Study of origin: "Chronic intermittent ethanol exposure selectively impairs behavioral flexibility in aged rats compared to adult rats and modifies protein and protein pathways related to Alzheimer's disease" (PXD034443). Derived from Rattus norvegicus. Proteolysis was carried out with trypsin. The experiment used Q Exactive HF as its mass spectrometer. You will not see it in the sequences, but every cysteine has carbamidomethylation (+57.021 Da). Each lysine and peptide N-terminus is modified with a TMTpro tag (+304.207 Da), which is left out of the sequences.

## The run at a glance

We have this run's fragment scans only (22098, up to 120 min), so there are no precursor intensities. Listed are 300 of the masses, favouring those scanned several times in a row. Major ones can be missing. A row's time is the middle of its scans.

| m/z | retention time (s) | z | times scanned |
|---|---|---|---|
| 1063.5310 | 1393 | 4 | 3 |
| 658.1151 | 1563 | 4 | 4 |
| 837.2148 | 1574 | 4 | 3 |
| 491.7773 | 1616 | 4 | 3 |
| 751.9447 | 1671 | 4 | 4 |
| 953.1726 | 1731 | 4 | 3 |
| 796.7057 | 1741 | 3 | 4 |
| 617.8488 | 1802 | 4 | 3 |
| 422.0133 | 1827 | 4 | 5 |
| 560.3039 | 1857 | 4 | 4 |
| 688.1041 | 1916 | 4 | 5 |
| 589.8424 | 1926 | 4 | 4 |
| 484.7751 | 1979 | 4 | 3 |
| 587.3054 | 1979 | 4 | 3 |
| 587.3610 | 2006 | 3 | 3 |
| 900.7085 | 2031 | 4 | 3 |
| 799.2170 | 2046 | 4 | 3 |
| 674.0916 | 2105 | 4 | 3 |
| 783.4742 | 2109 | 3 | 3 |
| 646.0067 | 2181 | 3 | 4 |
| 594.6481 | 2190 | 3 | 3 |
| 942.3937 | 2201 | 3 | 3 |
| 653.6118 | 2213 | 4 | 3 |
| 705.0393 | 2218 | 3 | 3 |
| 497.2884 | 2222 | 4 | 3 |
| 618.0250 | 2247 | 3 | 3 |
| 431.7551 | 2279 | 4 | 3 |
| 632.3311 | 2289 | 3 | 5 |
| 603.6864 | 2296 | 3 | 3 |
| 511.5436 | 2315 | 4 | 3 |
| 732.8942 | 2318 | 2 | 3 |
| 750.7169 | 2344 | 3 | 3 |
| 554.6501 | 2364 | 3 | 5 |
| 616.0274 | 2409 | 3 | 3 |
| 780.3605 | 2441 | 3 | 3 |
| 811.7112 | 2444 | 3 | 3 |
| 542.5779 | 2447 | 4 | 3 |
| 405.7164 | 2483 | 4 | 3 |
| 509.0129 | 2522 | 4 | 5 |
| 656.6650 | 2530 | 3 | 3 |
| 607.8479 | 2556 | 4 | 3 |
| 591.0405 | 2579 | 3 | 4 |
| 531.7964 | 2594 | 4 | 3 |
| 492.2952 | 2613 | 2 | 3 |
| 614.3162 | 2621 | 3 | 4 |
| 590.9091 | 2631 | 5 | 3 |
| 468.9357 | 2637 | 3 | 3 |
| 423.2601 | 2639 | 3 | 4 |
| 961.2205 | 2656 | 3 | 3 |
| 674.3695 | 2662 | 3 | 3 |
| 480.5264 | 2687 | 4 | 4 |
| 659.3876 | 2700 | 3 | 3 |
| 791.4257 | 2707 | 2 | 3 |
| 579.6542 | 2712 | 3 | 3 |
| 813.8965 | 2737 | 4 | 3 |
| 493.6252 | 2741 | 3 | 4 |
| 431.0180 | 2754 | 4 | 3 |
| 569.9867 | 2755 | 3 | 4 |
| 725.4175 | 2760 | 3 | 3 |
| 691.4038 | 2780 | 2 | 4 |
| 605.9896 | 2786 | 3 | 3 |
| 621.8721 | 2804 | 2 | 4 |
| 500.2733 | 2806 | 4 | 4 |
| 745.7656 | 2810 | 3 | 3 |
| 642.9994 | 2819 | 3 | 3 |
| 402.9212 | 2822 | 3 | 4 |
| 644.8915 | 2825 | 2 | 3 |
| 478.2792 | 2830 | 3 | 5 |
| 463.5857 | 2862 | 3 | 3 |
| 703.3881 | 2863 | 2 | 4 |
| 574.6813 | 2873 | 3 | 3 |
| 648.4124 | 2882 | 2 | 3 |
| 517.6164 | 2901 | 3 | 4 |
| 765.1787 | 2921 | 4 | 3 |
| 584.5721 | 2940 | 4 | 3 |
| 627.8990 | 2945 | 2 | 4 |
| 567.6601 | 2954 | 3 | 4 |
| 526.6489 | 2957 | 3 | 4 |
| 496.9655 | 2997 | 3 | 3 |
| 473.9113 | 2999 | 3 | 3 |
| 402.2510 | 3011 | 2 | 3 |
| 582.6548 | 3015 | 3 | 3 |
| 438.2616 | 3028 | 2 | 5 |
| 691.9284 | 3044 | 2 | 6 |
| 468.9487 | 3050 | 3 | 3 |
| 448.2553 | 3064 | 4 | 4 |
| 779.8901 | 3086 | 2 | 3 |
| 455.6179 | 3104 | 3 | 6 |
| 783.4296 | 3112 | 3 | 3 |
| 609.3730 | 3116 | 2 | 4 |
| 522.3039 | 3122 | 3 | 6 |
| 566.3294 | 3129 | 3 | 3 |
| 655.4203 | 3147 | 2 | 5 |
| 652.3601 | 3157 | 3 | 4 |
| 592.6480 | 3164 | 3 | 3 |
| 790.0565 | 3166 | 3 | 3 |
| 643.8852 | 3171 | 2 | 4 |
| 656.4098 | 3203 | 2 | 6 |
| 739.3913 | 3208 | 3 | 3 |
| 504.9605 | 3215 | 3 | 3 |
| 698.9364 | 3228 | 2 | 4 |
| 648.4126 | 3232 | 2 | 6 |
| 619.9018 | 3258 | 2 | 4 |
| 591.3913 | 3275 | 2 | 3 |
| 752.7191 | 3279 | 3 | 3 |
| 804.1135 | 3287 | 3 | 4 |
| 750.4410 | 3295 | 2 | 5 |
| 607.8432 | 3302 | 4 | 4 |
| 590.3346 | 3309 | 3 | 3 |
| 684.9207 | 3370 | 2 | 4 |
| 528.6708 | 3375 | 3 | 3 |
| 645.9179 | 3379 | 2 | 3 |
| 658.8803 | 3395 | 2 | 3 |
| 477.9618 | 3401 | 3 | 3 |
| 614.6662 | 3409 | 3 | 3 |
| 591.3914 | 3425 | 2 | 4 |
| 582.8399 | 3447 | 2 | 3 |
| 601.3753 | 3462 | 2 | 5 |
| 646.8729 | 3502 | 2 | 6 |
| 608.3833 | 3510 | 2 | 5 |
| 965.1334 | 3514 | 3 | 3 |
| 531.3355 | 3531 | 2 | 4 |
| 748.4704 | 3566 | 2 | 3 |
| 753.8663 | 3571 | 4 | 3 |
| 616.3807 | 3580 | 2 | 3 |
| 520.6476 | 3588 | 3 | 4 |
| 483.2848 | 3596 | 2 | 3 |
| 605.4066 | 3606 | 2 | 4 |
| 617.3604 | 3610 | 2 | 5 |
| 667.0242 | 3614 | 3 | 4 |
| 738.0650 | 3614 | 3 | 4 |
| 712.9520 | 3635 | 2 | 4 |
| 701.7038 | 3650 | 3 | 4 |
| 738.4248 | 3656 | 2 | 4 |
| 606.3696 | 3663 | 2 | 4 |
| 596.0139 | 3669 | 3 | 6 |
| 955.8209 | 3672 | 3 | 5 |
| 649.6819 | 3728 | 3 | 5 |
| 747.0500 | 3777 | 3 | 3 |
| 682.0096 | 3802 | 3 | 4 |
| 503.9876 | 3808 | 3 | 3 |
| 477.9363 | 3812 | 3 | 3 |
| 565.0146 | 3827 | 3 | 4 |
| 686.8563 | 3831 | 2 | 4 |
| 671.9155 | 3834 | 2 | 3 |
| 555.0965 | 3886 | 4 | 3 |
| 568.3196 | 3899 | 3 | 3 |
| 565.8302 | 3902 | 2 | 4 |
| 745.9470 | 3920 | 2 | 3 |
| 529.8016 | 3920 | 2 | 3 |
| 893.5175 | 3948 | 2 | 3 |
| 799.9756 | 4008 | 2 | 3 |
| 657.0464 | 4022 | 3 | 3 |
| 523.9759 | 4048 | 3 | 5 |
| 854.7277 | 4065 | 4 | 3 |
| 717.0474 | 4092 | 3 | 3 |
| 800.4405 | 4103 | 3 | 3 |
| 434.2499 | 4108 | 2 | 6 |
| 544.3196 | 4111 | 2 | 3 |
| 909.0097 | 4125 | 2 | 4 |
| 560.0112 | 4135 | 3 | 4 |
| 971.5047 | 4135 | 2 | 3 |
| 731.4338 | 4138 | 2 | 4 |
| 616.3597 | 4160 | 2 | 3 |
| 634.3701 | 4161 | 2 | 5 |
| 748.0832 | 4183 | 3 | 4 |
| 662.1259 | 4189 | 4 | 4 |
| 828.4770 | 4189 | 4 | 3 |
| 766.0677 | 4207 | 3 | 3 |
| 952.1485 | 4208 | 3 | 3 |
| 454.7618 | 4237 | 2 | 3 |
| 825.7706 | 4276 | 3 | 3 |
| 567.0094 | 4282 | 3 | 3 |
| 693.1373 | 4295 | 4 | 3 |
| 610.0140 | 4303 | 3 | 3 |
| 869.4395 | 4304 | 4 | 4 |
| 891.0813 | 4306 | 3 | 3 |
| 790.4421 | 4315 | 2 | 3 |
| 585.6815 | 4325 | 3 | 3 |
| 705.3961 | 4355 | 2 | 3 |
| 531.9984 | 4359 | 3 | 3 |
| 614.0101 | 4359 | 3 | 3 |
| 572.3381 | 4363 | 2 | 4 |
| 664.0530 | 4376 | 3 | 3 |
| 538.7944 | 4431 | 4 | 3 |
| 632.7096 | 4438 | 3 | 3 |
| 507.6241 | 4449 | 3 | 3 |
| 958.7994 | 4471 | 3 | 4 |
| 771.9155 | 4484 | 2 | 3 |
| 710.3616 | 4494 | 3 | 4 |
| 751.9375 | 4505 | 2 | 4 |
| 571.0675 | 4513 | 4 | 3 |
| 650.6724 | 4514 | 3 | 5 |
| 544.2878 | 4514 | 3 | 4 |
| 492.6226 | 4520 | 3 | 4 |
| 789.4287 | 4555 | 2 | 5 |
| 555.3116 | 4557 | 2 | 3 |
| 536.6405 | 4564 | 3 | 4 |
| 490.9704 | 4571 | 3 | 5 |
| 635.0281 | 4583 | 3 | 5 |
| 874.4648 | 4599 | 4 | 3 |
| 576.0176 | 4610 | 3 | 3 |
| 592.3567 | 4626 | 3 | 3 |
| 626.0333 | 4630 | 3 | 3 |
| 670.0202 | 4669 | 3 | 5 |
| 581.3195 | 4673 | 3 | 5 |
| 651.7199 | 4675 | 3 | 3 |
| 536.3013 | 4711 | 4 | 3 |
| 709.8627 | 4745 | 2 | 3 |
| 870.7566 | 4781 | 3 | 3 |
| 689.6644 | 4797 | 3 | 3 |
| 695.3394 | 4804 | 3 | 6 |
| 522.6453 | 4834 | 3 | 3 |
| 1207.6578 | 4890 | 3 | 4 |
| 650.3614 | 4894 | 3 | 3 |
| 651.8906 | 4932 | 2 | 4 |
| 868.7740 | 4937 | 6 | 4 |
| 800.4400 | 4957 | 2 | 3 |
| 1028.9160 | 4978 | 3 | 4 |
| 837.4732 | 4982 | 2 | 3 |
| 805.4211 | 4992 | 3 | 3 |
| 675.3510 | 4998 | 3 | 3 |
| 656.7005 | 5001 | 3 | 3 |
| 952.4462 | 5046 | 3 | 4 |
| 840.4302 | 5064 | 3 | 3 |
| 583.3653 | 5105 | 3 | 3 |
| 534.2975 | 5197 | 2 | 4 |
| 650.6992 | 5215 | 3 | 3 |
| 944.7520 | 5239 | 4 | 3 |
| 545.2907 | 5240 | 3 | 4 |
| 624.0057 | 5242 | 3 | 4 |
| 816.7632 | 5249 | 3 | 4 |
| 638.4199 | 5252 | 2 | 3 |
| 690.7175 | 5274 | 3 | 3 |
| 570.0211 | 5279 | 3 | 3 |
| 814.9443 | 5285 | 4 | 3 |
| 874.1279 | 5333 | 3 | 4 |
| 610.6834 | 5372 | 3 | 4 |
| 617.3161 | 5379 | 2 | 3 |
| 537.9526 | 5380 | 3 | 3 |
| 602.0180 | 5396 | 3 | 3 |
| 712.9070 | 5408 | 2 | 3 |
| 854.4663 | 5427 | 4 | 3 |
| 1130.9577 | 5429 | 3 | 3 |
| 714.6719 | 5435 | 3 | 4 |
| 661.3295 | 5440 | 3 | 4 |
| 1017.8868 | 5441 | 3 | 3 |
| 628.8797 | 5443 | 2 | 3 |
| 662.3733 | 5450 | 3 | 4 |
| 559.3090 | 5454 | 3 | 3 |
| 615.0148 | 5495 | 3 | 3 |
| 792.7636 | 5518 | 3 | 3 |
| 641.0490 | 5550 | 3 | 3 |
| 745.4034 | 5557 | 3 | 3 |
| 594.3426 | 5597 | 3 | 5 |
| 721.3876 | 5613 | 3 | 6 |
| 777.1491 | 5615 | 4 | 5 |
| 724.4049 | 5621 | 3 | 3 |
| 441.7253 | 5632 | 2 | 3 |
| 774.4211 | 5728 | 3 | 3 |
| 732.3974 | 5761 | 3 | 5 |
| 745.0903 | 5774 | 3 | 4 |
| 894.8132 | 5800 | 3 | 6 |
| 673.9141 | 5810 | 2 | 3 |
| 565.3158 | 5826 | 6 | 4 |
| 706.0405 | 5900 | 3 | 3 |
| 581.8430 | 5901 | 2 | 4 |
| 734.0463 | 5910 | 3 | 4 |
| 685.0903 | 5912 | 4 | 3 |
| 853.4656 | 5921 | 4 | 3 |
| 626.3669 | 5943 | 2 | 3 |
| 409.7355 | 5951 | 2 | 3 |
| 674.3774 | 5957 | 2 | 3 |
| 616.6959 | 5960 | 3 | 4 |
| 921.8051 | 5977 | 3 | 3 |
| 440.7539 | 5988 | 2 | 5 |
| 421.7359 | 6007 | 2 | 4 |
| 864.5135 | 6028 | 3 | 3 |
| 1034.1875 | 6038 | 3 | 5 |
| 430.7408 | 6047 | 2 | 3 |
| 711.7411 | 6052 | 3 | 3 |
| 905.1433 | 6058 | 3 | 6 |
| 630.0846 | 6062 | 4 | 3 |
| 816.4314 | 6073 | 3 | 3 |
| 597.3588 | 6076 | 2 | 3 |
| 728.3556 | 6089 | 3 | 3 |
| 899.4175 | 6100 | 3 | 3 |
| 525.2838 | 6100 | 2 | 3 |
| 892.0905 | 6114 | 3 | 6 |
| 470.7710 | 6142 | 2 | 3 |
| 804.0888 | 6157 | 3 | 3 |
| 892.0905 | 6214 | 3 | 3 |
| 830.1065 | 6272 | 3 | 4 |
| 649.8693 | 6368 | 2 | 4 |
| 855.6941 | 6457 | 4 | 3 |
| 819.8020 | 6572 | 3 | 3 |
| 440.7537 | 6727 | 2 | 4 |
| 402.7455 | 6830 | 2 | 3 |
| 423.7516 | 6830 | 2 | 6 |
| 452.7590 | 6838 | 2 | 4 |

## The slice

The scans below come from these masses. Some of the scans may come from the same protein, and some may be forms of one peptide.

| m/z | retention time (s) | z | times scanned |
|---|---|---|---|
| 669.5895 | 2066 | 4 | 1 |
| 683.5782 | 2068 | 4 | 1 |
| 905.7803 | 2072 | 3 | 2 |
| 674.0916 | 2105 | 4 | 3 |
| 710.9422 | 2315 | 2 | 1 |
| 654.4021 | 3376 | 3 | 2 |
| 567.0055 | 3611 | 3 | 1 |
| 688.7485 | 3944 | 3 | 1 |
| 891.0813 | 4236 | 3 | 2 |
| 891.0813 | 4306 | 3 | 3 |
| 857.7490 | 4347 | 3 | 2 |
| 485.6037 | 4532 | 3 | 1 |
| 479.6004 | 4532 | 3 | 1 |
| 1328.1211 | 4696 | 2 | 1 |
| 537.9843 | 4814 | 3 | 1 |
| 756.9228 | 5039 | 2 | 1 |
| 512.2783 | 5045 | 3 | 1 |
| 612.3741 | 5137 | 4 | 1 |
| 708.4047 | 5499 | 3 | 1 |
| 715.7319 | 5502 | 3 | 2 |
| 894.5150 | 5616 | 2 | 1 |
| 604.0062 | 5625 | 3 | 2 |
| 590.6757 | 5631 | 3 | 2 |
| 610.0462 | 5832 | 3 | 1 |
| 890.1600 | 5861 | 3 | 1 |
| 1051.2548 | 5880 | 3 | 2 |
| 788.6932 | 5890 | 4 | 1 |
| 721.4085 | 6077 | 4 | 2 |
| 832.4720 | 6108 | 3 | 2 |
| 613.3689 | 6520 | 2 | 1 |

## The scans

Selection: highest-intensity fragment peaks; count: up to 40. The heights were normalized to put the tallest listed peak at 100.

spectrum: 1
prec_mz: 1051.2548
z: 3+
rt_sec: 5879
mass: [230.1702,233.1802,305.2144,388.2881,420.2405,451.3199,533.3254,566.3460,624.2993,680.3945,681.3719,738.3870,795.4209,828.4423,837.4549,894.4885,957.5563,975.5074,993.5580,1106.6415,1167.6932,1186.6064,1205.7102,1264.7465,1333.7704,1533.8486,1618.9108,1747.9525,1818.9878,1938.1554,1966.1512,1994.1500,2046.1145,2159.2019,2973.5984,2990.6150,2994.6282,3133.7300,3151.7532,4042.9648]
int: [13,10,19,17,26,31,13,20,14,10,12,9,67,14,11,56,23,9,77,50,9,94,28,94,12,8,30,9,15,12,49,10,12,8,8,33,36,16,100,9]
Proposed sequence: DLFDVVIVQAEKPNFFN[Deamidated]DK, firm
Assignments: 305.2144 (tag ion), 420.2405 (b1), 451.3199 (y1), 533.3254 (b2), 566.3460 (y2), 680.3945 (b3), 681.3719 (y3), 795.4209 (b4), 828.4423 (y4), 894.4885 (b5), 975.5074 (y5), 993.5580 (b6), 1106.6415 (b7), 1186.6064 (y7), 1205.7102 (b8), 1333.7704 (b9), 1533.8486 (b11), 1618.9108 (y8), 1747.9525 (y9), 1818.9878 (y10), 1938.1554 (a12), 1966.1512 (b12), 2046.1145 (y12), 2159.2019 (y13), 3151.7532 (p)

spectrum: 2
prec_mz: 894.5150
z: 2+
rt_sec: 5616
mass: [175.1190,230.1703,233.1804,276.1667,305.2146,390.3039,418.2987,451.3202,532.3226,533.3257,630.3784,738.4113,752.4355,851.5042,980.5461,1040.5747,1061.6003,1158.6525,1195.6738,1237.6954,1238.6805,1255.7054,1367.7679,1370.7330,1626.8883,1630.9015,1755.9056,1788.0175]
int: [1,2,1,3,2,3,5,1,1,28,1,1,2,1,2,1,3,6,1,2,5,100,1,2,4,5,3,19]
Proposed sequence: LDPPPFSLIVETR, firm
Assignments: 175.1190 (y1), 276.1667 (y2), 305.2146 (tag ion), 390.3039 (a1), 418.2987 (b1), 533.3257 (b2), 630.3784 (b3), 1040.5747 (b7-H2O), 1061.6003 (y9), 1158.6525 (y10), 1237.6954 (y11-H2O), 1238.6805 (y11-NH3), 1255.7054 (y11), 1370.7330 (y12), 1788.0175 (p)

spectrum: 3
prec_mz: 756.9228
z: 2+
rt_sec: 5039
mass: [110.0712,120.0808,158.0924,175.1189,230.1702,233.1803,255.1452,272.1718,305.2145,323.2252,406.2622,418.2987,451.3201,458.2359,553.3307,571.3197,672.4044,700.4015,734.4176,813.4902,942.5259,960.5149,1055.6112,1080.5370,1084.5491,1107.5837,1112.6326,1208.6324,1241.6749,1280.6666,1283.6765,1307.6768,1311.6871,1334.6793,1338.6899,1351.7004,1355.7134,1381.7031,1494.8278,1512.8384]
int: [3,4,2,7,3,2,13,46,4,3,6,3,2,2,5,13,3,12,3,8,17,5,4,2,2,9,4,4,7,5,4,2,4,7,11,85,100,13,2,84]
Proposed sequence: TFFIEIGEPR, firm
Assignments: 120.0808 (immonium F), 158.0924 (y1-NH3), 175.1189 (y1), 255.1452 (y2-NH3), 272.1718 (y2), 305.2145 (tag ion), 406.2622 (b1), 458.2359 (y4), 553.3307 (b2), 571.3197 (y5), 672.4044 (a3), 700.4015 (b3), 813.4902 (b4), 942.5259 (b5), 960.5149 (y8), 1055.6112 (b6), 1107.5837 (y9), 1112.6326 (b7), 1241.6749 (b8), 1512.8384 (p)

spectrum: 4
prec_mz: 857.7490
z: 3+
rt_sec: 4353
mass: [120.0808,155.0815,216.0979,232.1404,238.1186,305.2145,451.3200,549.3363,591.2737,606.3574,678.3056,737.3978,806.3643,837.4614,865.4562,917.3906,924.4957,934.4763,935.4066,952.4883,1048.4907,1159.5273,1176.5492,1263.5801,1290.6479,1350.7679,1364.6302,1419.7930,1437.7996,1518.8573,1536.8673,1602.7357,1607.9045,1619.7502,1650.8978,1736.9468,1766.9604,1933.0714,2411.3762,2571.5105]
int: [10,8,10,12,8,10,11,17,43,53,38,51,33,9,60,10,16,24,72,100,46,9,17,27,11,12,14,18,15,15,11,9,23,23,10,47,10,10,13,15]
Proposed sequence: PFGMQSPGTTSQIEQSPMMGR, firm
Assignments: 120.0808 (immonium F), 155.0815 (internal-PG), 216.0979 (internal-QS), 232.1404 (y2), 305.2145 (tag ion), 549.3363 (b2), 591.2737 (y5), 606.3574 (b3), 678.3056 (y6), 737.3978 (b4), 806.3643 (y7), 837.4614 (a5), 865.4562 (b5), 917.3906 (y8-H2O), 924.4957 (a6), 934.4763 (b6-H2O), 935.4066 (y8), 952.4883 (b6), 1048.4907 (y9), 1159.5273 (y10-NH3), 1176.5492 (y10), 1263.5801 (y11), 1290.6479 (b10-H2O), 1364.6302 (y12), 1602.7357 (y15-NH3), 1619.7502 (y15)

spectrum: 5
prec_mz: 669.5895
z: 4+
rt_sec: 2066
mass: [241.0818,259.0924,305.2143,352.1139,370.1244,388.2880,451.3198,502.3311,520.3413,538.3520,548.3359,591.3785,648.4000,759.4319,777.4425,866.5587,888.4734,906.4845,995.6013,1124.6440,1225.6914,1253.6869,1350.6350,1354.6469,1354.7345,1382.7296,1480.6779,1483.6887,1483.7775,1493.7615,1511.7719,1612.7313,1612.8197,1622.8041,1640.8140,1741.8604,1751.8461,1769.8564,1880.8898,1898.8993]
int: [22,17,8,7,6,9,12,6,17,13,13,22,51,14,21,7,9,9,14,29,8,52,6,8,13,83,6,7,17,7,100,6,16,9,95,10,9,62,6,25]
Proposed sequence: KEEEEEEEEEEGAS[Dehydrated]K, good
Assignments: 241.0818 (internal-EE-H2O), 259.0924 (internal-EE), 305.2143 (tag ion), 451.3198 (y1), 502.3311 (y2-H2O), 520.3413 (y2), 591.3785 (y3), 648.4000 (y4), 759.4319 (y5-H2O), 777.4425 (y5), 866.5587 (b2), 888.4734 (y6-H2O), 906.4845 (y6), 995.6013 (b3), 1124.6440 (b4), 1225.6914 (a5), 1253.6869 (b5), 1354.7345 (a6), 1382.7296 (b6), 1483.7775 (a7), 1493.7615 (b7-H2O), 1511.7719 (b7), 1612.8197 (a8), 1622.8041 (b8-H2O), 1640.8140 (b8), 1741.8604 (a9), 1751.8461 (b9-H2O), 1769.8564 (b9), 1880.8898 (b10-H2O), 1898.8993 (b10)

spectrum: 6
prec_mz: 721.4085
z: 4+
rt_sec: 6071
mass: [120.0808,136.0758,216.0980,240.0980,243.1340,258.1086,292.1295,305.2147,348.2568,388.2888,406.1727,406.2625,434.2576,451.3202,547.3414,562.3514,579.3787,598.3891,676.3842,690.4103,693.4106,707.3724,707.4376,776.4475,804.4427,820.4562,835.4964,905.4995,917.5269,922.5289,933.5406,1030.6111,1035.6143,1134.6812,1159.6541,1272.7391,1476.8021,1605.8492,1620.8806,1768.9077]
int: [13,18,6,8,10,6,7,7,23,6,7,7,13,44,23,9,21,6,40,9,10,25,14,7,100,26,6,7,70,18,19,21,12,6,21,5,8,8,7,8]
Proposed sequence: EIEQLIELANYQVLSQQQK, firm
Assignments: 136.0758 (immonium Y), 216.0980 (internal-SQ), 240.0980 (internal-EQ-H2O), 243.1340 (internal-IE), 258.1086 (internal-EQ), 292.1295 (internal-YQ), 305.2147 (tag ion), 406.1727 (internal-NYQ), 406.2625 (a1), 434.2576 (b1), 451.3202 (y1), 547.3414 (b2), 562.3514 (y2-NH3), 579.3787 (y2), 676.3842 (b3), 690.4103 (y3-NH3), 707.4376 (y3), 776.4475 (a4), 804.4427 (b4), 835.4964 (y4), 905.4995 (y5-NH3), 917.5269 (b5), 922.5289 (y5), 1030.6111 (b6), 1035.6143 (y6), 1134.6812 (y7), 1159.6541 (b7), 1272.7391 (b8), 1620.8806 (b11)

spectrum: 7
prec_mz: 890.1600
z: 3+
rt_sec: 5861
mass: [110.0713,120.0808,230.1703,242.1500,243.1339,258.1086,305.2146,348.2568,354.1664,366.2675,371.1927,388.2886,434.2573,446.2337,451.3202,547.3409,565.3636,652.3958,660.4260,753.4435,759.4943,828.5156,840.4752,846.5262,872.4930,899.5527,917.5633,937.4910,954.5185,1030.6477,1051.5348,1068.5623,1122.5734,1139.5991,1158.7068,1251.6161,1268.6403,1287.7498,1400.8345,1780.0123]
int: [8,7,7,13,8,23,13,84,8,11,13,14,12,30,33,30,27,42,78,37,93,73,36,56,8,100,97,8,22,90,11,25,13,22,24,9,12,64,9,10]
Proposed sequence: ELLVSALQELEANNSTSNK, firm
Assignments: 242.1500 (internal-LQ), 243.1339 (internal-EL), 258.1086 (internal-QE), 305.2146 (tag ion), 371.1927 (internal-LQE), 434.2573 (b1), 451.3202 (y1), 547.3409 (b2), 565.3636 (y2), 652.3958 (y3), 660.4260 (b3), 753.4435 (y4), 759.4943 (b4), 828.5156 (b5-H2O), 840.4752 (y5), 846.5262 (b5), 899.5527 (b6-H2O), 917.5633 (b6), 937.4910 (y6-NH3), 954.5185 (y6), 1030.6477 (b7), 1051.5348 (y7-NH3), 1068.5623 (y7), 1122.5734 (y8-NH3), 1139.5991 (y8), 1158.7068 (b8), 1251.6161 (y9-NH3), 1268.6403 (y9), 1287.7498 (b9), 1400.8345 (b10)

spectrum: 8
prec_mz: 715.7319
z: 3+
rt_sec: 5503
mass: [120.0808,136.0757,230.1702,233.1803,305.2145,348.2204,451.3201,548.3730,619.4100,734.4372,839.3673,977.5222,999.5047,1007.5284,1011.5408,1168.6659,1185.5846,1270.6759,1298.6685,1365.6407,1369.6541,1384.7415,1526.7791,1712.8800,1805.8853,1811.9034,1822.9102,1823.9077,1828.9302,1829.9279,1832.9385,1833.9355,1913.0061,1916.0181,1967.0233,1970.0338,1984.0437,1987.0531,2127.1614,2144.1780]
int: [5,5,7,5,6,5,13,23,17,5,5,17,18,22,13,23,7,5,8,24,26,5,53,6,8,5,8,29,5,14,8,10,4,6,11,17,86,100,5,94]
Proposed sequence: no reliable match

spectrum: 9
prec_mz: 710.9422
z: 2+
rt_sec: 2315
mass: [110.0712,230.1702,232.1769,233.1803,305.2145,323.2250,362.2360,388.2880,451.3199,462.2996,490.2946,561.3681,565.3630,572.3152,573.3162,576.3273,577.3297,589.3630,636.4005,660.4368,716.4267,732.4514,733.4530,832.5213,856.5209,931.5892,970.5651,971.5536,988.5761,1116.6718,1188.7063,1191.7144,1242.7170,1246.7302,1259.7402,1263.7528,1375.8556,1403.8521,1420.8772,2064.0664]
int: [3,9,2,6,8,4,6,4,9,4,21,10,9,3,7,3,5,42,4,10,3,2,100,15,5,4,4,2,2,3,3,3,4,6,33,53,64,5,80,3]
Proposed sequence: GQVVPANK, firm
Assignments: 305.2145 (tag ion), 362.2360 (b1), 451.3199 (y1), 462.2996 (a2), 490.2946 (b2), 561.3681 (a3), 565.3630 (y2), 589.3630 (b3), 636.4005 (y3), 716.4267 (y4-NH3), 733.4530 (y4), 832.5213 (y5), 856.5209 (b6), 931.5892 (y6), 970.5651 (b7), 1420.8772 (p)

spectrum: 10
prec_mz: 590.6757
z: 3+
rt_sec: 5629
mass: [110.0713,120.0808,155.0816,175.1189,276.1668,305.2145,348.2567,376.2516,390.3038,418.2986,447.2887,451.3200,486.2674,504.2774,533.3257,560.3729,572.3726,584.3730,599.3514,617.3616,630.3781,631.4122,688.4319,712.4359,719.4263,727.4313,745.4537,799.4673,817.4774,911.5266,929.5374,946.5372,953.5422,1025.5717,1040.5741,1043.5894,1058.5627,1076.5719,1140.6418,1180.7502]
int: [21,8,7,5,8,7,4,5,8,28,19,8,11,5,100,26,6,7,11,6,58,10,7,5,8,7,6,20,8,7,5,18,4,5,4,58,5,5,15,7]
Relative to scan 2, this peptide measures about 18.01 Da lighter. Shared peaks include scan 2's b1, b2, b3, y1 and y2. Moved by the same mass: scan 2's y9 to 1043.5894, y10 to 1140.6418.
Proposed sequence: LDPPPFSLIVE[Dehydrated]TR, tentative / LDPPPFS[Dehydrated]LIVETR, speculative / LDPPPFSLIVET[Dehydrated]R, speculative
The doubt is over which residue is modified.
Assignments for the leading candidate: 120.0808 (immonium F), 175.1189 (y1), 276.1668 (y2), 305.2145 (tag ion), 390.3038 (a1), 418.2986 (b1), 486.2674 (y4), 533.3257 (b2), 599.3514 (y5), 630.3781 (b3), 712.4359 (y6), 727.4313 (b4), 799.4673 (y7), 946.5372 (y8), 953.5422 (b6-H2O), 1025.5717 (y9-H2O), 1040.5741 (b7-H2O), 1043.5894 (y9), 1140.6418 (y10)

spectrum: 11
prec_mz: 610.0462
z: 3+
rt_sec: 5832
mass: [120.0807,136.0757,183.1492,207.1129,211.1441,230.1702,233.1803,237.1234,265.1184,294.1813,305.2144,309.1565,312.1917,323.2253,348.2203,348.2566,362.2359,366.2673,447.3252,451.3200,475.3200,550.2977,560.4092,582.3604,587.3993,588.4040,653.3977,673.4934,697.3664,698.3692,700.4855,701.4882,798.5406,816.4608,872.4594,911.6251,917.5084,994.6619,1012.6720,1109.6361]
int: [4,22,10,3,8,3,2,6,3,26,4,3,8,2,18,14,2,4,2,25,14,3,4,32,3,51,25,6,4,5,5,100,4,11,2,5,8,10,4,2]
Proposed sequence: GLLLPLTYAMK, firm
Assignments: 136.0757 (immonium Y), 183.1492 (internal-LP-CO), 211.1441 (internal-LP), 237.1234 (internal-TY-CO), 265.1184 (internal-TY), 294.1813 (internal-PLT-H2O), 305.2144 (tag ion), 312.1917 (internal-PLT), 362.2359 (b1), 447.3252 (a2), 451.3200 (y1), 475.3200 (b2), 560.4092 (a3), 582.3604 (y2), 588.4040 (b3), 653.3977 (y3), 673.4934 (a4), 701.4882 (b4), 798.5406 (b5), 816.4608 (y4), 911.6251 (b6), 917.5084 (y5), 994.6619 (b7-H2O), 1012.6720 (b7), 1109.6361 (y7-H2O)

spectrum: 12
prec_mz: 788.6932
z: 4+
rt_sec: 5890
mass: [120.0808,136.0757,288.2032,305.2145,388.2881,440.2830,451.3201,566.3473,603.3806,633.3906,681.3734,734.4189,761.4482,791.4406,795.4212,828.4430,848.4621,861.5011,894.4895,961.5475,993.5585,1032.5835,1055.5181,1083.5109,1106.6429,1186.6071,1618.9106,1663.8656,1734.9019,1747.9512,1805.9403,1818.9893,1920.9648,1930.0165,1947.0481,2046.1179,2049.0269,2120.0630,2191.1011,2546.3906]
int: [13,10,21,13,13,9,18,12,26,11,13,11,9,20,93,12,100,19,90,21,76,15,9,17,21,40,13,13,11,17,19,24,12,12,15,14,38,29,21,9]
Same neutral mass as scan 1, in a different charge state and at about the same time. Shared peaks include that scan's y2, y3, y4, y7, y8, y9, y10 and y12.
Proposed sequence: DLFDVVIVQAEKPNFFN[Deamidated]DK, firm
Assignments: 120.0808 (immonium F), 305.2145 (tag ion), 451.3201 (y1), 566.3473 (y2), 633.3906 (internal-AEK), 681.3734 (y3), 761.4482 (internal-QAEK), 795.4212 (b4), 828.4430 (y4), 894.4895 (b5), 993.5585 (b6), 1106.6429 (b7), 1186.6071 (y7), 1618.9106 (y8), 1747.9512 (y9), 1818.9893 (y10), 1930.0165 (y11-NH3), 1947.0481 (y11), 2046.1179 (y12)

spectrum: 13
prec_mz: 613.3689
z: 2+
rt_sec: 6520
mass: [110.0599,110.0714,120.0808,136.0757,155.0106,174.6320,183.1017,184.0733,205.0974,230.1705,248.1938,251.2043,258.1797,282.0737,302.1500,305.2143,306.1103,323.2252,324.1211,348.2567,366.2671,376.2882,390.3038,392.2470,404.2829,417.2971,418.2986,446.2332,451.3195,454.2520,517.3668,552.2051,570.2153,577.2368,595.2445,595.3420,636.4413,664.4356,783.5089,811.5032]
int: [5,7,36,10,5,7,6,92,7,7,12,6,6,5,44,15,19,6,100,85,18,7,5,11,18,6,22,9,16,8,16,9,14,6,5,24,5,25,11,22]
Proposed sequence: VIFFLPW, firm
Assignments: 120.0808 (immonium F), 205.0974 (y1), 302.1500 (y2), 305.2143 (tag ion), 376.2882 (a1), 404.2829 (b1), 517.3668 (b2), 636.4413 (a3), 664.4356 (b3), 783.5089 (a4), 811.5032 (b4)

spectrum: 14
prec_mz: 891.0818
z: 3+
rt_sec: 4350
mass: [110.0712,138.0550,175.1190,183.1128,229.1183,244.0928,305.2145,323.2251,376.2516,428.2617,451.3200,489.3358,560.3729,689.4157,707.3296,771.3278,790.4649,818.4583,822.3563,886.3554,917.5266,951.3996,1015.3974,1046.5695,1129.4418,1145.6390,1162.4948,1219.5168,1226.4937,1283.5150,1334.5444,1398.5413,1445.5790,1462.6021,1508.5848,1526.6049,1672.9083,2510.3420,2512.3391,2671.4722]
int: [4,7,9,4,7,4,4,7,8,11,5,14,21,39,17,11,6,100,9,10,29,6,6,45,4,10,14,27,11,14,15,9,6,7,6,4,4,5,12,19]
Proposed sequence: ALAEEVEVQDGPNEDGNM[Oxidation]FMR, tentative / ALAEEVEVQDGPNEDGNMFM[Oxidation]R, tentative
The doubt is over which residue is modified.
Assignments for the leading candidate: 175.1190 (y1), 229.1183 (internal-EV), 244.0928 (internal-QD), 305.2145 (tag ion), 376.2516 (b1), 489.3358 (b2), 560.3729 (b3), 689.4157 (b4), 707.3296 (y6-CH4SO), 771.3278 (y6), 790.4649 (a5), 818.4583 (b5), 822.3563 (y7-CH4SO), 886.3554 (y7), 917.5266 (b6), 951.3996 (y8-CH4SO), 1015.3974 (y8), 1046.5695 (b7), 1129.4418 (y9), 1145.6390 (b8), 1162.4948 (y10-CH4SO), 1219.5168 (y11-CH4SO), 1226.4937 (y10), 1283.5150 (y11), 1334.5444 (y12-CH4SO), 1398.5413 (y12), 1462.6021 (y13-CH4SO), 1508.5848 (y13-H2O), 1526.6049 (y13)

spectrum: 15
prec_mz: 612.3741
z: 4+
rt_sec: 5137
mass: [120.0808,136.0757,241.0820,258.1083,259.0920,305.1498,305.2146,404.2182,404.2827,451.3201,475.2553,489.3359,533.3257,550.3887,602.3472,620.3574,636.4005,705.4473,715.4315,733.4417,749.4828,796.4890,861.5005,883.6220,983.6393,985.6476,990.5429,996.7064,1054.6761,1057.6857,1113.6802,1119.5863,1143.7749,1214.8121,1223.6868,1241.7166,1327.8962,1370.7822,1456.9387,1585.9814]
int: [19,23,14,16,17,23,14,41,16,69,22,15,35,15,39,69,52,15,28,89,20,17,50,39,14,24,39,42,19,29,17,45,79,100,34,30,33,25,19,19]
Proposed sequence: VESLQEEIAFLKK, firm
Assignments: 120.0808 (immonium F), 241.0820 (internal-EE-H2O), 258.1083 (internal-QE), 259.0920 (internal-EE), 305.2146 (tag ion), 404.2827 (b1), 451.3201 (y1), 533.3257 (b2), 602.3472 (b3-H2O), 620.3574 (b3), 705.4473 (a4), 715.4315 (b4-H2O), 733.4417 (b4), 861.5005 (b5), 883.6220 (y2), 990.5429 (b6), 996.7064 (y3), 1119.5863 (b7), 1143.7749 (y4), 1214.8121 (y5), 1327.8962 (y6), 1456.9387 (y7), 1585.9814 (y8)

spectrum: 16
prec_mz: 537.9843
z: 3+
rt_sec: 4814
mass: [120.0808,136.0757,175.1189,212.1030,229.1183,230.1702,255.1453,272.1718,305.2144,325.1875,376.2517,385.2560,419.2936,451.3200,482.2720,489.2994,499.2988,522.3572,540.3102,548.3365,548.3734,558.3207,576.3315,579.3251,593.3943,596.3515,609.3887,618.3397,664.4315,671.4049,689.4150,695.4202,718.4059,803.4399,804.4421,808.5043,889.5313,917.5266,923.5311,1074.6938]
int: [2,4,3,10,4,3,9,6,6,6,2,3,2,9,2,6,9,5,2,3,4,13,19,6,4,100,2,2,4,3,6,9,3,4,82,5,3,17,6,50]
Proposed sequence: PSSLDLVPNLPR, firm
Assignments: 175.1189 (y1), 212.1030 (internal-PN), 229.1183 (internal-LD), 255.1453 (y2-NH3), 272.1718 (y2), 305.2144 (tag ion), 325.1875 (internal-PNL), 385.2560 (y3), 482.2720 (y4-NH3), 489.2994 (b2), 499.2988 (y4), 548.3365 (a3), 558.3207 (b3-H2O), 576.3315 (b3), 579.3251 (y5-NH3), 596.3515 (y5), 671.4049 (b4-H2O), 689.4150 (b4), 695.4202 (y6), 804.4421 (b5), 808.5043 (y7), 889.5313 (a6), 917.5266 (b6), 923.5311 (y8)

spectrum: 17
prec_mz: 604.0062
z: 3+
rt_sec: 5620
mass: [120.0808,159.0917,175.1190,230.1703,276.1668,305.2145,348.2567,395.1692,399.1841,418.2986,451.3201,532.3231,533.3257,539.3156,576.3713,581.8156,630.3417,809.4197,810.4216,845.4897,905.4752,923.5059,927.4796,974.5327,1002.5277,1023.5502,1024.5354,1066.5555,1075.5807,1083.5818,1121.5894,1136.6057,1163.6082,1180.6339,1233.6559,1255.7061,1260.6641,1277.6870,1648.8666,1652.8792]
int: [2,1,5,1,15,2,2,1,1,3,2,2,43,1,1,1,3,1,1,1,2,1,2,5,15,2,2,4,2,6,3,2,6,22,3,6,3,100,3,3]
Compared with scan 2, the neutral mass is about 21.98 Da heavier. Shared peaks include scan 2's b1, b2, y1 and y2. Moved by the same mass: scan 2's y9 to 1083.5818, y10 to 1180.6339, y11 to 1277.6870.
Proposed sequence: LDPPPFSLIVETR plus a sodium ion in place of a proton (+21.982 Da), site not determined, good
Assignments: 120.0808 (immonium F), 175.1190 (y1), 276.1668 (y2), 305.2145 (tag ion), 418.2986 (b1), 533.3257 (b2), 581.8156 (y10-H2O++), 630.3417 (y11-H2O++), 1066.5555 (y9-NH3), 1083.5818 (y9), 1163.6082 (y10-NH3), 1180.6339 (y10), 1260.6641 (y11-NH3), 1277.6870 (y11)

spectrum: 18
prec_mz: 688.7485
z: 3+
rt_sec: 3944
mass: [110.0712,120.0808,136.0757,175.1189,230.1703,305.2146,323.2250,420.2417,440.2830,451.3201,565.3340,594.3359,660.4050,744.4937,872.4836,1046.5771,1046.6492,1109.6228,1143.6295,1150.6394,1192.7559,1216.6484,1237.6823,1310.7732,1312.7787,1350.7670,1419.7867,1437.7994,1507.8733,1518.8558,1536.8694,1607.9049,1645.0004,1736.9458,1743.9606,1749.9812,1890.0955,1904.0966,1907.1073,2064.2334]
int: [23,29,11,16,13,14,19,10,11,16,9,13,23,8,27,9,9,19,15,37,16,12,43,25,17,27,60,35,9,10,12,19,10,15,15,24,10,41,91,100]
Proposed sequence: DVAVAKPDLTSALR, tentative
Assignments: 175.1189 (y1), 305.2146 (tag ion), 420.2417 (b1), 660.4050 (y6), 872.4836 (y8), 1192.7559 (b6), 1645.0004 (y13), 2064.2334 (p)

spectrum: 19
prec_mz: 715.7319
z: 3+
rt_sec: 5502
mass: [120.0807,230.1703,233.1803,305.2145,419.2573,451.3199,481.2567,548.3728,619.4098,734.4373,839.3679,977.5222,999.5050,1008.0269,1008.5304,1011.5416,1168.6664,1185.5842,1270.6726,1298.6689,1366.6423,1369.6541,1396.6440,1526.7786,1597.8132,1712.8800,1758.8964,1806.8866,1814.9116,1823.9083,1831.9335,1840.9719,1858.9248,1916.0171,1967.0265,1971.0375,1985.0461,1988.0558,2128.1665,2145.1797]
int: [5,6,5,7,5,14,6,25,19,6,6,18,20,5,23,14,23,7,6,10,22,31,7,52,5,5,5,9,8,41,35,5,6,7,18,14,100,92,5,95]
Proposed sequence: unidentified

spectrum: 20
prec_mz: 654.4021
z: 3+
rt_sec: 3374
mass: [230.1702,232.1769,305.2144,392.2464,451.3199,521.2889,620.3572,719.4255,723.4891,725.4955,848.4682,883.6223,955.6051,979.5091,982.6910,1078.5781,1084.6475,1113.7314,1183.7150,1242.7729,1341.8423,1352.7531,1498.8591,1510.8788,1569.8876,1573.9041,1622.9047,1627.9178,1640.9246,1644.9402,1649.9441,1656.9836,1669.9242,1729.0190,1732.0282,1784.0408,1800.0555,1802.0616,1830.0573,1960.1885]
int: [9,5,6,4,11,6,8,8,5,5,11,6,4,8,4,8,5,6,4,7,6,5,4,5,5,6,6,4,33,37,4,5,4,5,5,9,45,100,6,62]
Proposed sequence: SEVVEMVKK, firm
Assignments: 305.2144 (tag ion), 392.2464 (b1), 451.3199 (y1), 521.2889 (b2), 620.3572 (b3), 719.4255 (b4), 848.4682 (b5), 883.6223 (y2), 979.5091 (b6), 982.6910 (y3), 1078.5781 (b7), 1113.7314 (y4), 1242.7729 (y5), 1341.8423 (y6), 1510.8788 (b8)

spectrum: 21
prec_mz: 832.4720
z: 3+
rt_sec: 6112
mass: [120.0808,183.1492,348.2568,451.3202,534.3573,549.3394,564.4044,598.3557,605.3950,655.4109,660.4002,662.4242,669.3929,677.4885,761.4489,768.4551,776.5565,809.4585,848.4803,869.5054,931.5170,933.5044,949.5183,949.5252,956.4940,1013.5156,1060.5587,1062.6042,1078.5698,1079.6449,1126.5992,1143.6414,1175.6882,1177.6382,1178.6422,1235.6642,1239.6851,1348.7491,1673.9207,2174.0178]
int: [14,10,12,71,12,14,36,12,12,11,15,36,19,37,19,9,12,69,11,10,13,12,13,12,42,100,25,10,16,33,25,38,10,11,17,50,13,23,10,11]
Proposed sequence: MLLM[Dioxidation]MGLLLPLTYAM[Oxidation]K, tentative / MLLMM[Dioxidation]GLLLPLTYAM[Oxidation]K, tentative
The doubt is over which residue is modified.
Assignments for the leading candidate: 451.3202 (y1), 534.3573 (y2-CH4SO), 549.3394 (b2), 598.3557 (y2), 605.3950 (y3-CH4SO), 662.4242 (b3), 669.3929 (y3), 761.4489 (y11-H2O++), 768.4551 (y4-CH4SO), 869.5054 (y5-CH4SO), 933.5044 (y5), 956.4940 (b5), 1013.5156 (b6), 1079.6449 (y7-CH4SO), 1126.5992 (b7), 1143.6414 (y7), 1239.6851 (b8)

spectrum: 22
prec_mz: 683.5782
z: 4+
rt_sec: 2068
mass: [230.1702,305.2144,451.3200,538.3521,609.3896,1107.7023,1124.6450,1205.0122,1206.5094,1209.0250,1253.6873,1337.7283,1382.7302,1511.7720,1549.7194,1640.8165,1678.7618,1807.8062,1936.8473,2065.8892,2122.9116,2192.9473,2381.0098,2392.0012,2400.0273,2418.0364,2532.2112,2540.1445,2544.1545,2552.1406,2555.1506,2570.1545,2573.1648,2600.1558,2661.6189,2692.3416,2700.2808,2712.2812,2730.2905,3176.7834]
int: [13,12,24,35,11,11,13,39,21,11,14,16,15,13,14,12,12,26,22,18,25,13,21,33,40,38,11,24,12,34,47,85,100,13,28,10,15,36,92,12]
Against scan 5, the neutral mass is about 55.95 Da heavier. Shared peaks include that scan's b4, b5, b6 and y1.
Proposed sequence: KEEEEEEEEEEGASK + a calcium ion in place of two protons (+37.947 Da) (site open), good
Assignments: 305.2144 (tag ion), 451.3200 (y1), 538.3521 (y2), 609.3896 (y3), 1124.6450 (b4), 1253.6873 (b5), 1382.7302 (b6), 1549.7194 (b7), 1678.7618 (b8), 1807.8062 (b9), 1936.8473 (b10), 2065.8892 (b11), 2122.9116 (b12)

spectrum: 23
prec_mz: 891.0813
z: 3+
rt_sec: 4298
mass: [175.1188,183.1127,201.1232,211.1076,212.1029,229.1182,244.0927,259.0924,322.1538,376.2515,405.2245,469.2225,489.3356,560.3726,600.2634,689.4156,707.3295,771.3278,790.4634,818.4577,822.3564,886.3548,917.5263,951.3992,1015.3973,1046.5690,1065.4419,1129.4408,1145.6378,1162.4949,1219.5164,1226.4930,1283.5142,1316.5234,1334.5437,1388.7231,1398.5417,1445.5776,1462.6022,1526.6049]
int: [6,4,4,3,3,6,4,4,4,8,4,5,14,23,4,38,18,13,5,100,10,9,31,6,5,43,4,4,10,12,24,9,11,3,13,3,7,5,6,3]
Proposed sequence: ALAEEVEVQDGPNEDGNMFM[Oxidation]R, firm
Assignments: 175.1188 (y1), 201.1232 (internal-EV-CO), 211.1076 (internal-EV-H2O), 212.1029 (internal-PN), 229.1182 (internal-EV), 244.0927 (internal-QD), 259.0924 (internal-EE), 322.1538 (y2), 376.2515 (b1), 405.2245 (y3-CH4SO), 469.2225 (y3), 489.3356 (b2), 560.3726 (b3), 600.2634 (y4), 689.4156 (b4), 707.3295 (y6-CH4SO), 771.3278 (y6), 790.4634 (a5), 818.4577 (b5), 822.3564 (y7-CH4SO), 886.3548 (y7), 917.5263 (b6), 951.3992 (y8-CH4SO), 1015.3973 (y8), 1046.5690 (b7), 1065.4419 (y9-CH4SO), 1129.4408 (y9), 1145.6378 (b8), 1162.4949 (y10-CH4SO), 1219.5164 (y11-CH4SO), 1226.4930 (y10), 1283.5142 (y11), 1334.5437 (y12-CH4SO), 1388.7231 (b10), 1398.5417 (y12), 1462.6022 (y13-CH4SO), 1526.6049 (y13)

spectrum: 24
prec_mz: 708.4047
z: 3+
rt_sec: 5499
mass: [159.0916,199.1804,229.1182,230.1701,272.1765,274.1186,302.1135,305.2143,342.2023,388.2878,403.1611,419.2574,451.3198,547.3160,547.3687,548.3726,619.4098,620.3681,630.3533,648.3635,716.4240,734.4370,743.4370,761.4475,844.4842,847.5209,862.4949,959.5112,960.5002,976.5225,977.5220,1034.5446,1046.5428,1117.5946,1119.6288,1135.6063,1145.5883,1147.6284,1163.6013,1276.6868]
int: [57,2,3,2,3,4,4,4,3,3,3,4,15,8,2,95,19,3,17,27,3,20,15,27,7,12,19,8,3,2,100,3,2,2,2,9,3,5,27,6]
Proposed sequence: NQTLTDWLLDAPK, firm
Assignments: 159.0916 (immonium W), 229.1182 (internal-LD), 274.1186 (internal-DW-CO), 302.1135 (internal-DW), 305.2143 (tag ion), 342.2023 (internal-LLD), 403.1611 (internal-TDW), 419.2574 (b1), 451.3198 (y1), 547.3160 (b2), 548.3726 (y2), 619.4098 (y3), 620.3681 (a3), 630.3533 (b3-H2O), 648.3635 (b3), 716.4240 (y4-H2O), 734.4370 (y4), 743.4370 (b4-H2O), 761.4475 (b4), 844.4842 (b5-H2O), 847.5209 (y5), 862.4949 (b5), 959.5112 (b6-H2O), 960.5002 (b6-NH3), 977.5220 (b6), 1135.6063 (a7), 1145.5883 (b7-H2O), 1163.6013 (b7), 1276.6868 (b8)

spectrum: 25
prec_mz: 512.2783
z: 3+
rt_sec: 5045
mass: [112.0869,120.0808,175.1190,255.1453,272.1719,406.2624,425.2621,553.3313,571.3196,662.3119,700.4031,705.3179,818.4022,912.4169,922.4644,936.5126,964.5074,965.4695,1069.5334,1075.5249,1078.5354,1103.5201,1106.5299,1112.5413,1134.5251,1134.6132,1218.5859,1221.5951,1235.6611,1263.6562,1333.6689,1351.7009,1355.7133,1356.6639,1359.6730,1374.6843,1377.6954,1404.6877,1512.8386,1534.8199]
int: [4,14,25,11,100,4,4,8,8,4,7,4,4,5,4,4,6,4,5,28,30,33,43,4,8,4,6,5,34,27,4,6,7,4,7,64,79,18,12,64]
Against scan 3, this peptide measures about 21.98 Da heavier. The peaks in common include scan 3's b1, b2, b3, y1, y2 and y5. Moved by the same mass: scan 3's b5 to 964.5074, b7 to 1134.6132, b8 to 1263.6562.
Proposed sequence: TFFIEIGEPR with a sodium ion in place of a proton (+21.982 Da) (unlocalised), good
Assignments: 112.0869 (immonium R-NH3), 120.0808 (immonium F), 175.1190 (y1), 255.1453 (y2-NH3), 272.1719 (y2), 406.2624 (b1), 553.3313 (b2), 571.3196 (y5), 700.4031 (b3), 705.3179 (y6-NH3), 818.4022 (y7-NH3), 936.5126 (a5), 964.5074 (b5), 965.4695 (y8-NH3), 1112.5413 (y9-NH3), 1134.6132 (b7), 1235.6611 (a8), 1263.6562 (b8), 1534.8199 (p)

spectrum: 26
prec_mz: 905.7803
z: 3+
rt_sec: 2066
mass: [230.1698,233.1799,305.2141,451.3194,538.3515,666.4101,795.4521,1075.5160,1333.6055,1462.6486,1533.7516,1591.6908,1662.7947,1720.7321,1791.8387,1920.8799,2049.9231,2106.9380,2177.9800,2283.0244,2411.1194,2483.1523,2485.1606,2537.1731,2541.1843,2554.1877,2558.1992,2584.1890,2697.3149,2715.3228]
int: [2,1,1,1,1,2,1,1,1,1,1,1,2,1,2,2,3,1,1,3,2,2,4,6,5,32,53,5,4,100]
Proposed sequence: KEEEEEEEEEEGASK and a sodium ion in place of a proton (+21.982 Da), position not fixed by the fragments, tentative
Assignments: 305.2141 (tag ion), 451.3194 (y1), 538.3515 (y2), 666.4101 (y4), 795.4521 (y5), 1075.5160 (y7), 1333.6055 (y9), 1462.6486 (y10), 1591.6908 (y11), 1720.7321 (y12), 1791.8387 (b9), 1920.8799 (b10), 2049.9231 (b11), 2106.9380 (b12), 2177.9800 (b13), 2715.3228 (p)

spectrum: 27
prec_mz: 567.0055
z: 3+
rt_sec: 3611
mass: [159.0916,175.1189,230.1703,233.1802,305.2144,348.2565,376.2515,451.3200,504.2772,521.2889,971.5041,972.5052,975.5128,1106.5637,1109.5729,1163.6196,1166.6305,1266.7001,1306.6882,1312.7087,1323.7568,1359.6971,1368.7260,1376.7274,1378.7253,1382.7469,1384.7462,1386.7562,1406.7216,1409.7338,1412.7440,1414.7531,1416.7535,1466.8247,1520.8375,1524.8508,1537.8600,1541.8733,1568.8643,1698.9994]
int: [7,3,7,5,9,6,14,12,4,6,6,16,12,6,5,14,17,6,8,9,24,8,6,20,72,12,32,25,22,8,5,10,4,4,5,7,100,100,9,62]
Proposed sequence: no confident match

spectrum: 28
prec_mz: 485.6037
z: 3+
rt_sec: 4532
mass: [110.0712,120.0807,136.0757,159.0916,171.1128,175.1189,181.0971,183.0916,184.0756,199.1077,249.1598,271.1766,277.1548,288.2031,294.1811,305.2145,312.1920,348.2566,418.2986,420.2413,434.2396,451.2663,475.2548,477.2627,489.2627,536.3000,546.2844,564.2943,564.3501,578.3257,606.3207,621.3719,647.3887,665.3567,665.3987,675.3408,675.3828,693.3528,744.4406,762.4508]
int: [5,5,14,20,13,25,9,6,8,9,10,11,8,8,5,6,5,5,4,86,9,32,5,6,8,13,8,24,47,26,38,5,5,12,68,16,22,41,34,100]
Proposed sequence: DWSPTLYIR, firm
Assignments: 136.0757 (immonium Y), 159.0916 (immonium W), 171.1128 (internal-PT-CO), 175.1189 (y1), 181.0971 (internal-PT-H2O), 199.1077 (internal-PT), 249.1598 (internal-LY-CO), 271.1766 (y2-NH3), 277.1548 (internal-LY), 288.2031 (y2), 294.1811 (internal-PTL-H2O), 305.2145 (tag ion), 312.1920 (internal-PTL), 420.2413 (b1), 434.2396 (y3-NH3), 451.2663 (y3), 475.2548 (internal-PTLY), 564.3501 (y4), 578.3257 (a2), 606.3207 (b2), 647.3887 (y5-H2O), 665.3567 (a3), 665.3987 (y5), 675.3408 (b3-H2O), 693.3528 (b3), 744.4406 (y6-H2O), 762.4508 (y6)

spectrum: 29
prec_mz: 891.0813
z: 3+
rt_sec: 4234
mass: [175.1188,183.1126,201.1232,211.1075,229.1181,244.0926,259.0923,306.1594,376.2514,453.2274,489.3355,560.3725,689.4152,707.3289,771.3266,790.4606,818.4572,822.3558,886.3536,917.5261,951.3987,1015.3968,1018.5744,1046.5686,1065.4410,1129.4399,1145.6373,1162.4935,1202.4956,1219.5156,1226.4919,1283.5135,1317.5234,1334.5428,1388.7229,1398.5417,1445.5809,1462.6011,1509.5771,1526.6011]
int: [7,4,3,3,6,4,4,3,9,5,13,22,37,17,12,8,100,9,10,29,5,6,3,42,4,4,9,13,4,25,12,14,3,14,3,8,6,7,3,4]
Same precursor as scan 23. A modification may sit on another residue here, which would move the fragments between the two sites. The peaks in common include that scan's y6, y7, y8, y9, y10, y11, y12 and y13.
Proposed sequence: ALAEEVEVQDGPNEDGNM[Oxidation]FMR, firm
Assignments: 175.1188 (y1), 201.1232 (internal-EV-CO), 211.1075 (internal-EV-H2O), 229.1181 (internal-EV), 244.0926 (internal-QD), 259.0923 (internal-EE), 306.1594 (y2), 376.2514 (b1), 453.2274 (y3), 489.3355 (b2), 560.3725 (b3), 689.4152 (b4), 707.3289 (y6-CH4SO), 771.3266 (y6), 790.4606 (a5), 818.4572 (b5), 822.3558 (y7-CH4SO), 886.3536 (y7), 917.5261 (b6), 951.3987 (y8-CH4SO), 1015.3968 (y8), 1018.5744 (a7), 1046.5686 (b7), 1065.4410 (y9-CH4SO), 1129.4399 (y9), 1145.6373 (b8), 1162.4935 (y10-CH4SO), 1219.5156 (y11-CH4SO), 1226.4919 (y10), 1283.5135 (y11), 1334.5428 (y12-CH4SO), 1388.7229 (b10), 1398.5417 (y12), 1462.6011 (y13-CH4SO), 1509.5771 (y13-NH3), 1526.6011 (y13)

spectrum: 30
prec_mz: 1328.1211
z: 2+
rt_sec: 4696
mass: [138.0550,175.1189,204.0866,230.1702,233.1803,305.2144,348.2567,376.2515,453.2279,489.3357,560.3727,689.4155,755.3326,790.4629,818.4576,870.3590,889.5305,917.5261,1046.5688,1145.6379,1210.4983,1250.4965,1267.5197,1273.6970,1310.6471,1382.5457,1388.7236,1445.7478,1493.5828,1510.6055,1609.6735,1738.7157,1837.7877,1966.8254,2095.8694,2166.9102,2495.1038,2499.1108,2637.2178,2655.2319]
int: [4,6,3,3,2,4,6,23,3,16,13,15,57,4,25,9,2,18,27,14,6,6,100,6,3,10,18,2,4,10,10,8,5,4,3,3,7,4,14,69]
Relative to scan 23, this peptide measures about 15.99 Da lighter. Recurring here: scan 23's b3, b4, b5, b6, b7, b8, b10 and y1. Shifted by that mass: that scan's y3 to 453.2279, y6 to 755.3326, y7 to 870.3590, y10 to 1210.4983, y11 to 1267.5197.
Proposed sequence: ALAEEVEVQDGPNEDGNMFMR, firm
Assignments: 175.1189 (y1), 305.2144 (tag ion), 348.2567 (a1), 376.2515 (b1), 453.2279 (y3), 489.3357 (b2), 560.3727 (b3), 689.4155 (b4), 755.3326 (y6), 790.4629 (a5), 818.4576 (b5), 870.3590 (y7), 889.5305 (a6), 917.5261 (b6), 1046.5688 (b7), 1145.6379 (b8), 1210.4983 (y10), 1250.4965 (y11-NH3), 1267.5197 (y11), 1273.6970 (b9), 1382.5457 (y12), 1388.7236 (b10), 1445.7478 (b11), 1493.5828 (y13-NH3), 1510.6055 (y13), 1609.6735 (y14), 1738.7157 (y15), 1837.7877 (y16), 1966.8254 (y17), 2095.8694 (y18), 2166.9102 (y19), 2655.2319 (p)

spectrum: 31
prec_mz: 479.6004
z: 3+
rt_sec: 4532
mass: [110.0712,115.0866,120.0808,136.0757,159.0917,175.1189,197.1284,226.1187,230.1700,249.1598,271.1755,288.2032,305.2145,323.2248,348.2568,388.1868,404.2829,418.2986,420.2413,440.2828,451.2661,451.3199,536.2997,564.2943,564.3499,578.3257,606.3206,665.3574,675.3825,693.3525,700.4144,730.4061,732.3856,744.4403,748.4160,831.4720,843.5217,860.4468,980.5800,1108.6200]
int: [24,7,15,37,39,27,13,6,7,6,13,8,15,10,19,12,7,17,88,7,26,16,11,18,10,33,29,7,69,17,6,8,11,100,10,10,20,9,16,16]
Relative to scan 28, this peptide measures about 18.01 Da lighter. Shared peaks include scan 28's b1, b2, b3, y1, y2, y3 and y4. Moved by the same mass: scan 28's y6 to 744.4403.
Proposed sequence: DWSPT[Dehydrated]LYIR, good
Assignments: 136.0757 (immonium Y), 159.0917 (immonium W), 175.1189 (y1), 197.1284 (internal-T[Dehydrated]L), 271.1755 (y2-NH3), 288.2032 (y2), 305.2145 (tag ion), 420.2413 (b1), 451.2661 (y3), 564.3499 (y4), 578.3257 (a2), 606.3206 (b2), 665.3574 (a3), 693.3525 (b3), 744.4403 (y6), 831.4720 (y7)

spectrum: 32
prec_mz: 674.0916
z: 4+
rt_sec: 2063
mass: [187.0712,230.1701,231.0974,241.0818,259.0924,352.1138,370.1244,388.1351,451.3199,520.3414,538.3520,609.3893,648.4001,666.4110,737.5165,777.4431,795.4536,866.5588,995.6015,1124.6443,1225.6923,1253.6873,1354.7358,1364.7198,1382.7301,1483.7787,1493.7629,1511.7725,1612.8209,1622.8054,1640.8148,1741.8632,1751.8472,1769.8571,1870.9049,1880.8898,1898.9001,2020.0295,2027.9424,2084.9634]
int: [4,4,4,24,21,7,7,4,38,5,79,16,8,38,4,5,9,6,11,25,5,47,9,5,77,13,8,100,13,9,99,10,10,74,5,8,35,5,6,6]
Relative to scan 5, the neutral mass is about 18.01 Da heavier. Recurring here: scan 5's b4, b5, b6, b7, b8, b9, b10 and y1. Shifted by that mass: scan 5's y2 to 538.3520, y3 to 609.3893, y4 to 666.4110, y5 to 795.4536.
Proposed sequence: KEEEEEEEEEEGASK, firm
Assignments: 187.0712 (internal-EG), 231.0974 (internal-EE-CO), 241.0818 (internal-EE-H2O), 259.0924 (internal-EE), 370.1244 (internal-EEE-H2O), 388.1351 (internal-EEE), 451.3199 (y1), 520.3414 (y2-H2O), 538.3520 (y2), 609.3893 (y3), 648.4001 (y4-H2O), 666.4110 (y4), 737.5165 (b1), 777.4431 (y5-H2O), 795.4536 (y5), 866.5588 (b2), 995.6015 (b3), 1124.6443 (b4), 1225.6923 (a5), 1253.6873 (b5), 1354.7358 (a6), 1364.7198 (b6-H2O), 1382.7301 (b6), 1483.7787 (a7), 1493.7629 (b7-H2O), 1511.7725 (b7), 1612.8209 (a8), 1622.8054 (b8-H2O), 1640.8148 (b8), 1741.8632 (a9), 1751.8472 (b9-H2O), 1769.8571 (b9), 1870.9049 (a10), 1880.8898 (b10-H2O), 1898.9001 (b10), 2027.9424 (b11), 2084.9634 (b12)

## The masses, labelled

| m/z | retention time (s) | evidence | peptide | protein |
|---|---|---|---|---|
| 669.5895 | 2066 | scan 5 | KEEEEEEEEEEGAS[Dehydrated]K | Ina |
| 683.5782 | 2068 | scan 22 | KEEEEEEEEEEGASK plus a calcium ion in place of two protons (+37.947 Da), site not determined | Ina |
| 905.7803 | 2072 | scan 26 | KEEEEEEEEEEGASK with a sodium ion in place of a proton (+21.982 Da) (unlocalised) (only a guess) | Ina, if the peptide is right |
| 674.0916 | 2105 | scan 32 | KEEEEEEEEEEGASK | Ina |
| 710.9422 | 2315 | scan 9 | GQVVPANK | Synpo |
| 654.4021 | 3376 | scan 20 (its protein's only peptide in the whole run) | SEVVEMVKK | Atp8a1 (rests on one peptide) |
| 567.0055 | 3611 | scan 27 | unlabelled | - |
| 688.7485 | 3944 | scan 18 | DVAVAKPDLTSALR (uncertain) | Ina, if the peptide is right |
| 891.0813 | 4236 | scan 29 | ALAEEVEVQDGPNEDGNM[Oxidation]FMR | Cyc1 |
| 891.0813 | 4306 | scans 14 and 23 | ALAEEVEVQDGPNEDGNMFM[Oxidation]R | Cyc1 |
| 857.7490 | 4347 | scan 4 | PFGMQSPGTTSQIEQSPMMGR | Synpo |
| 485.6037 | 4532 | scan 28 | DWSPTLYIR | Gpd2 |
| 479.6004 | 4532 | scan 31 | DWSPT[Dehydrated]LYIR | Gpd2 |
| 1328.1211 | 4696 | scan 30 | ALAEEVEVQDGPNEDGNMFMR | Cyc1 |
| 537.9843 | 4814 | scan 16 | PSSLDLVPNLPR | Synpo |
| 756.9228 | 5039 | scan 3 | TFFIEIGEPR | Slc8a1 |
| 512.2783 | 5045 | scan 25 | TFFIEIGEPR with a sodium ion in place of a proton (+21.982 Da); the site is not settled | Slc8a1 |
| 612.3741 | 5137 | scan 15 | VESLQEEIAFLKK | Vim |
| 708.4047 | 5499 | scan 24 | NQTLTDWLLDAPK | Synj1 |
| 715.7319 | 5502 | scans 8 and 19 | unlabelled | - |
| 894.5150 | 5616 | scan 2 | LDPPPFSLIVETR | Synj1 |
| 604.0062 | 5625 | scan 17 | LDPPPFSLIVETR plus a sodium ion in place of a proton (+21.982 Da), site not determined | Synj1 |
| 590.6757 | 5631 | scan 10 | LDPPPFSLIVE[Dehydrated]TR (uncertain) | Synj1, if the peptide is right |
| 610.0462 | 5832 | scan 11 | GLLLPLTYAMK | Cyc1 |
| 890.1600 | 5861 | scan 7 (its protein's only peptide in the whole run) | ELLVSALQELEANNSTSNK | Cog1 (rests on one peptide) |
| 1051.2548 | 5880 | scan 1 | DLFDVVIVQAEKPNFFN[Deamidated]DK | Nt5dc3 |
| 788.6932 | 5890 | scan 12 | DLFDVVIVQAEKPNFFN[Deamidated]DK | Nt5dc3 |
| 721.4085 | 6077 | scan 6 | EIEQLIELANYQVLSQQQK | Slc8a1 |
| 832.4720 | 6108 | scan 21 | MLLM[Dioxidation]MGLLLPLTYAM[Oxidation]K (site uncertain) | Cyc1 |
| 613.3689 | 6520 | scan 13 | VIFFLPW | Gpd2 |

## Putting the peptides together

- Scans 2, 17 and 24: 2 peptides of Synaptojanin-1 (Synj1, Q62910). These scans cover residues 13-25 and 555-567 of its 1574 residues. Scan 10 may belong here too.
- Scans 3, 6 and 25: 2 peptides of Sodium/calcium exchanger 1 (Slc8a1, Q01728). These scans cover residues 338-356 and 618-627 of its 971 residues.
- Scans 4, 9 and 16: 3 peptides of Synaptopodin (Synpo, Q9Z327). These scans cover residues 475-495, 589-596 and 839-850 of its 931 residues.
- Scans 11, 14, 21, 23, 29 and 30: 3 peptides of Cytochrome c-1 (Cyc1, D3ZFQ8). These scans cover residues 148-168 and 293-308 of its 326 residues.
- Scans 13, 28 and 31: 2 peptides of Glycerol-3-phosphate dehydrogenase, mitochondrial (Gpd2, P35571). These scans cover residues 340-346 and 474-482 of its 727 residues.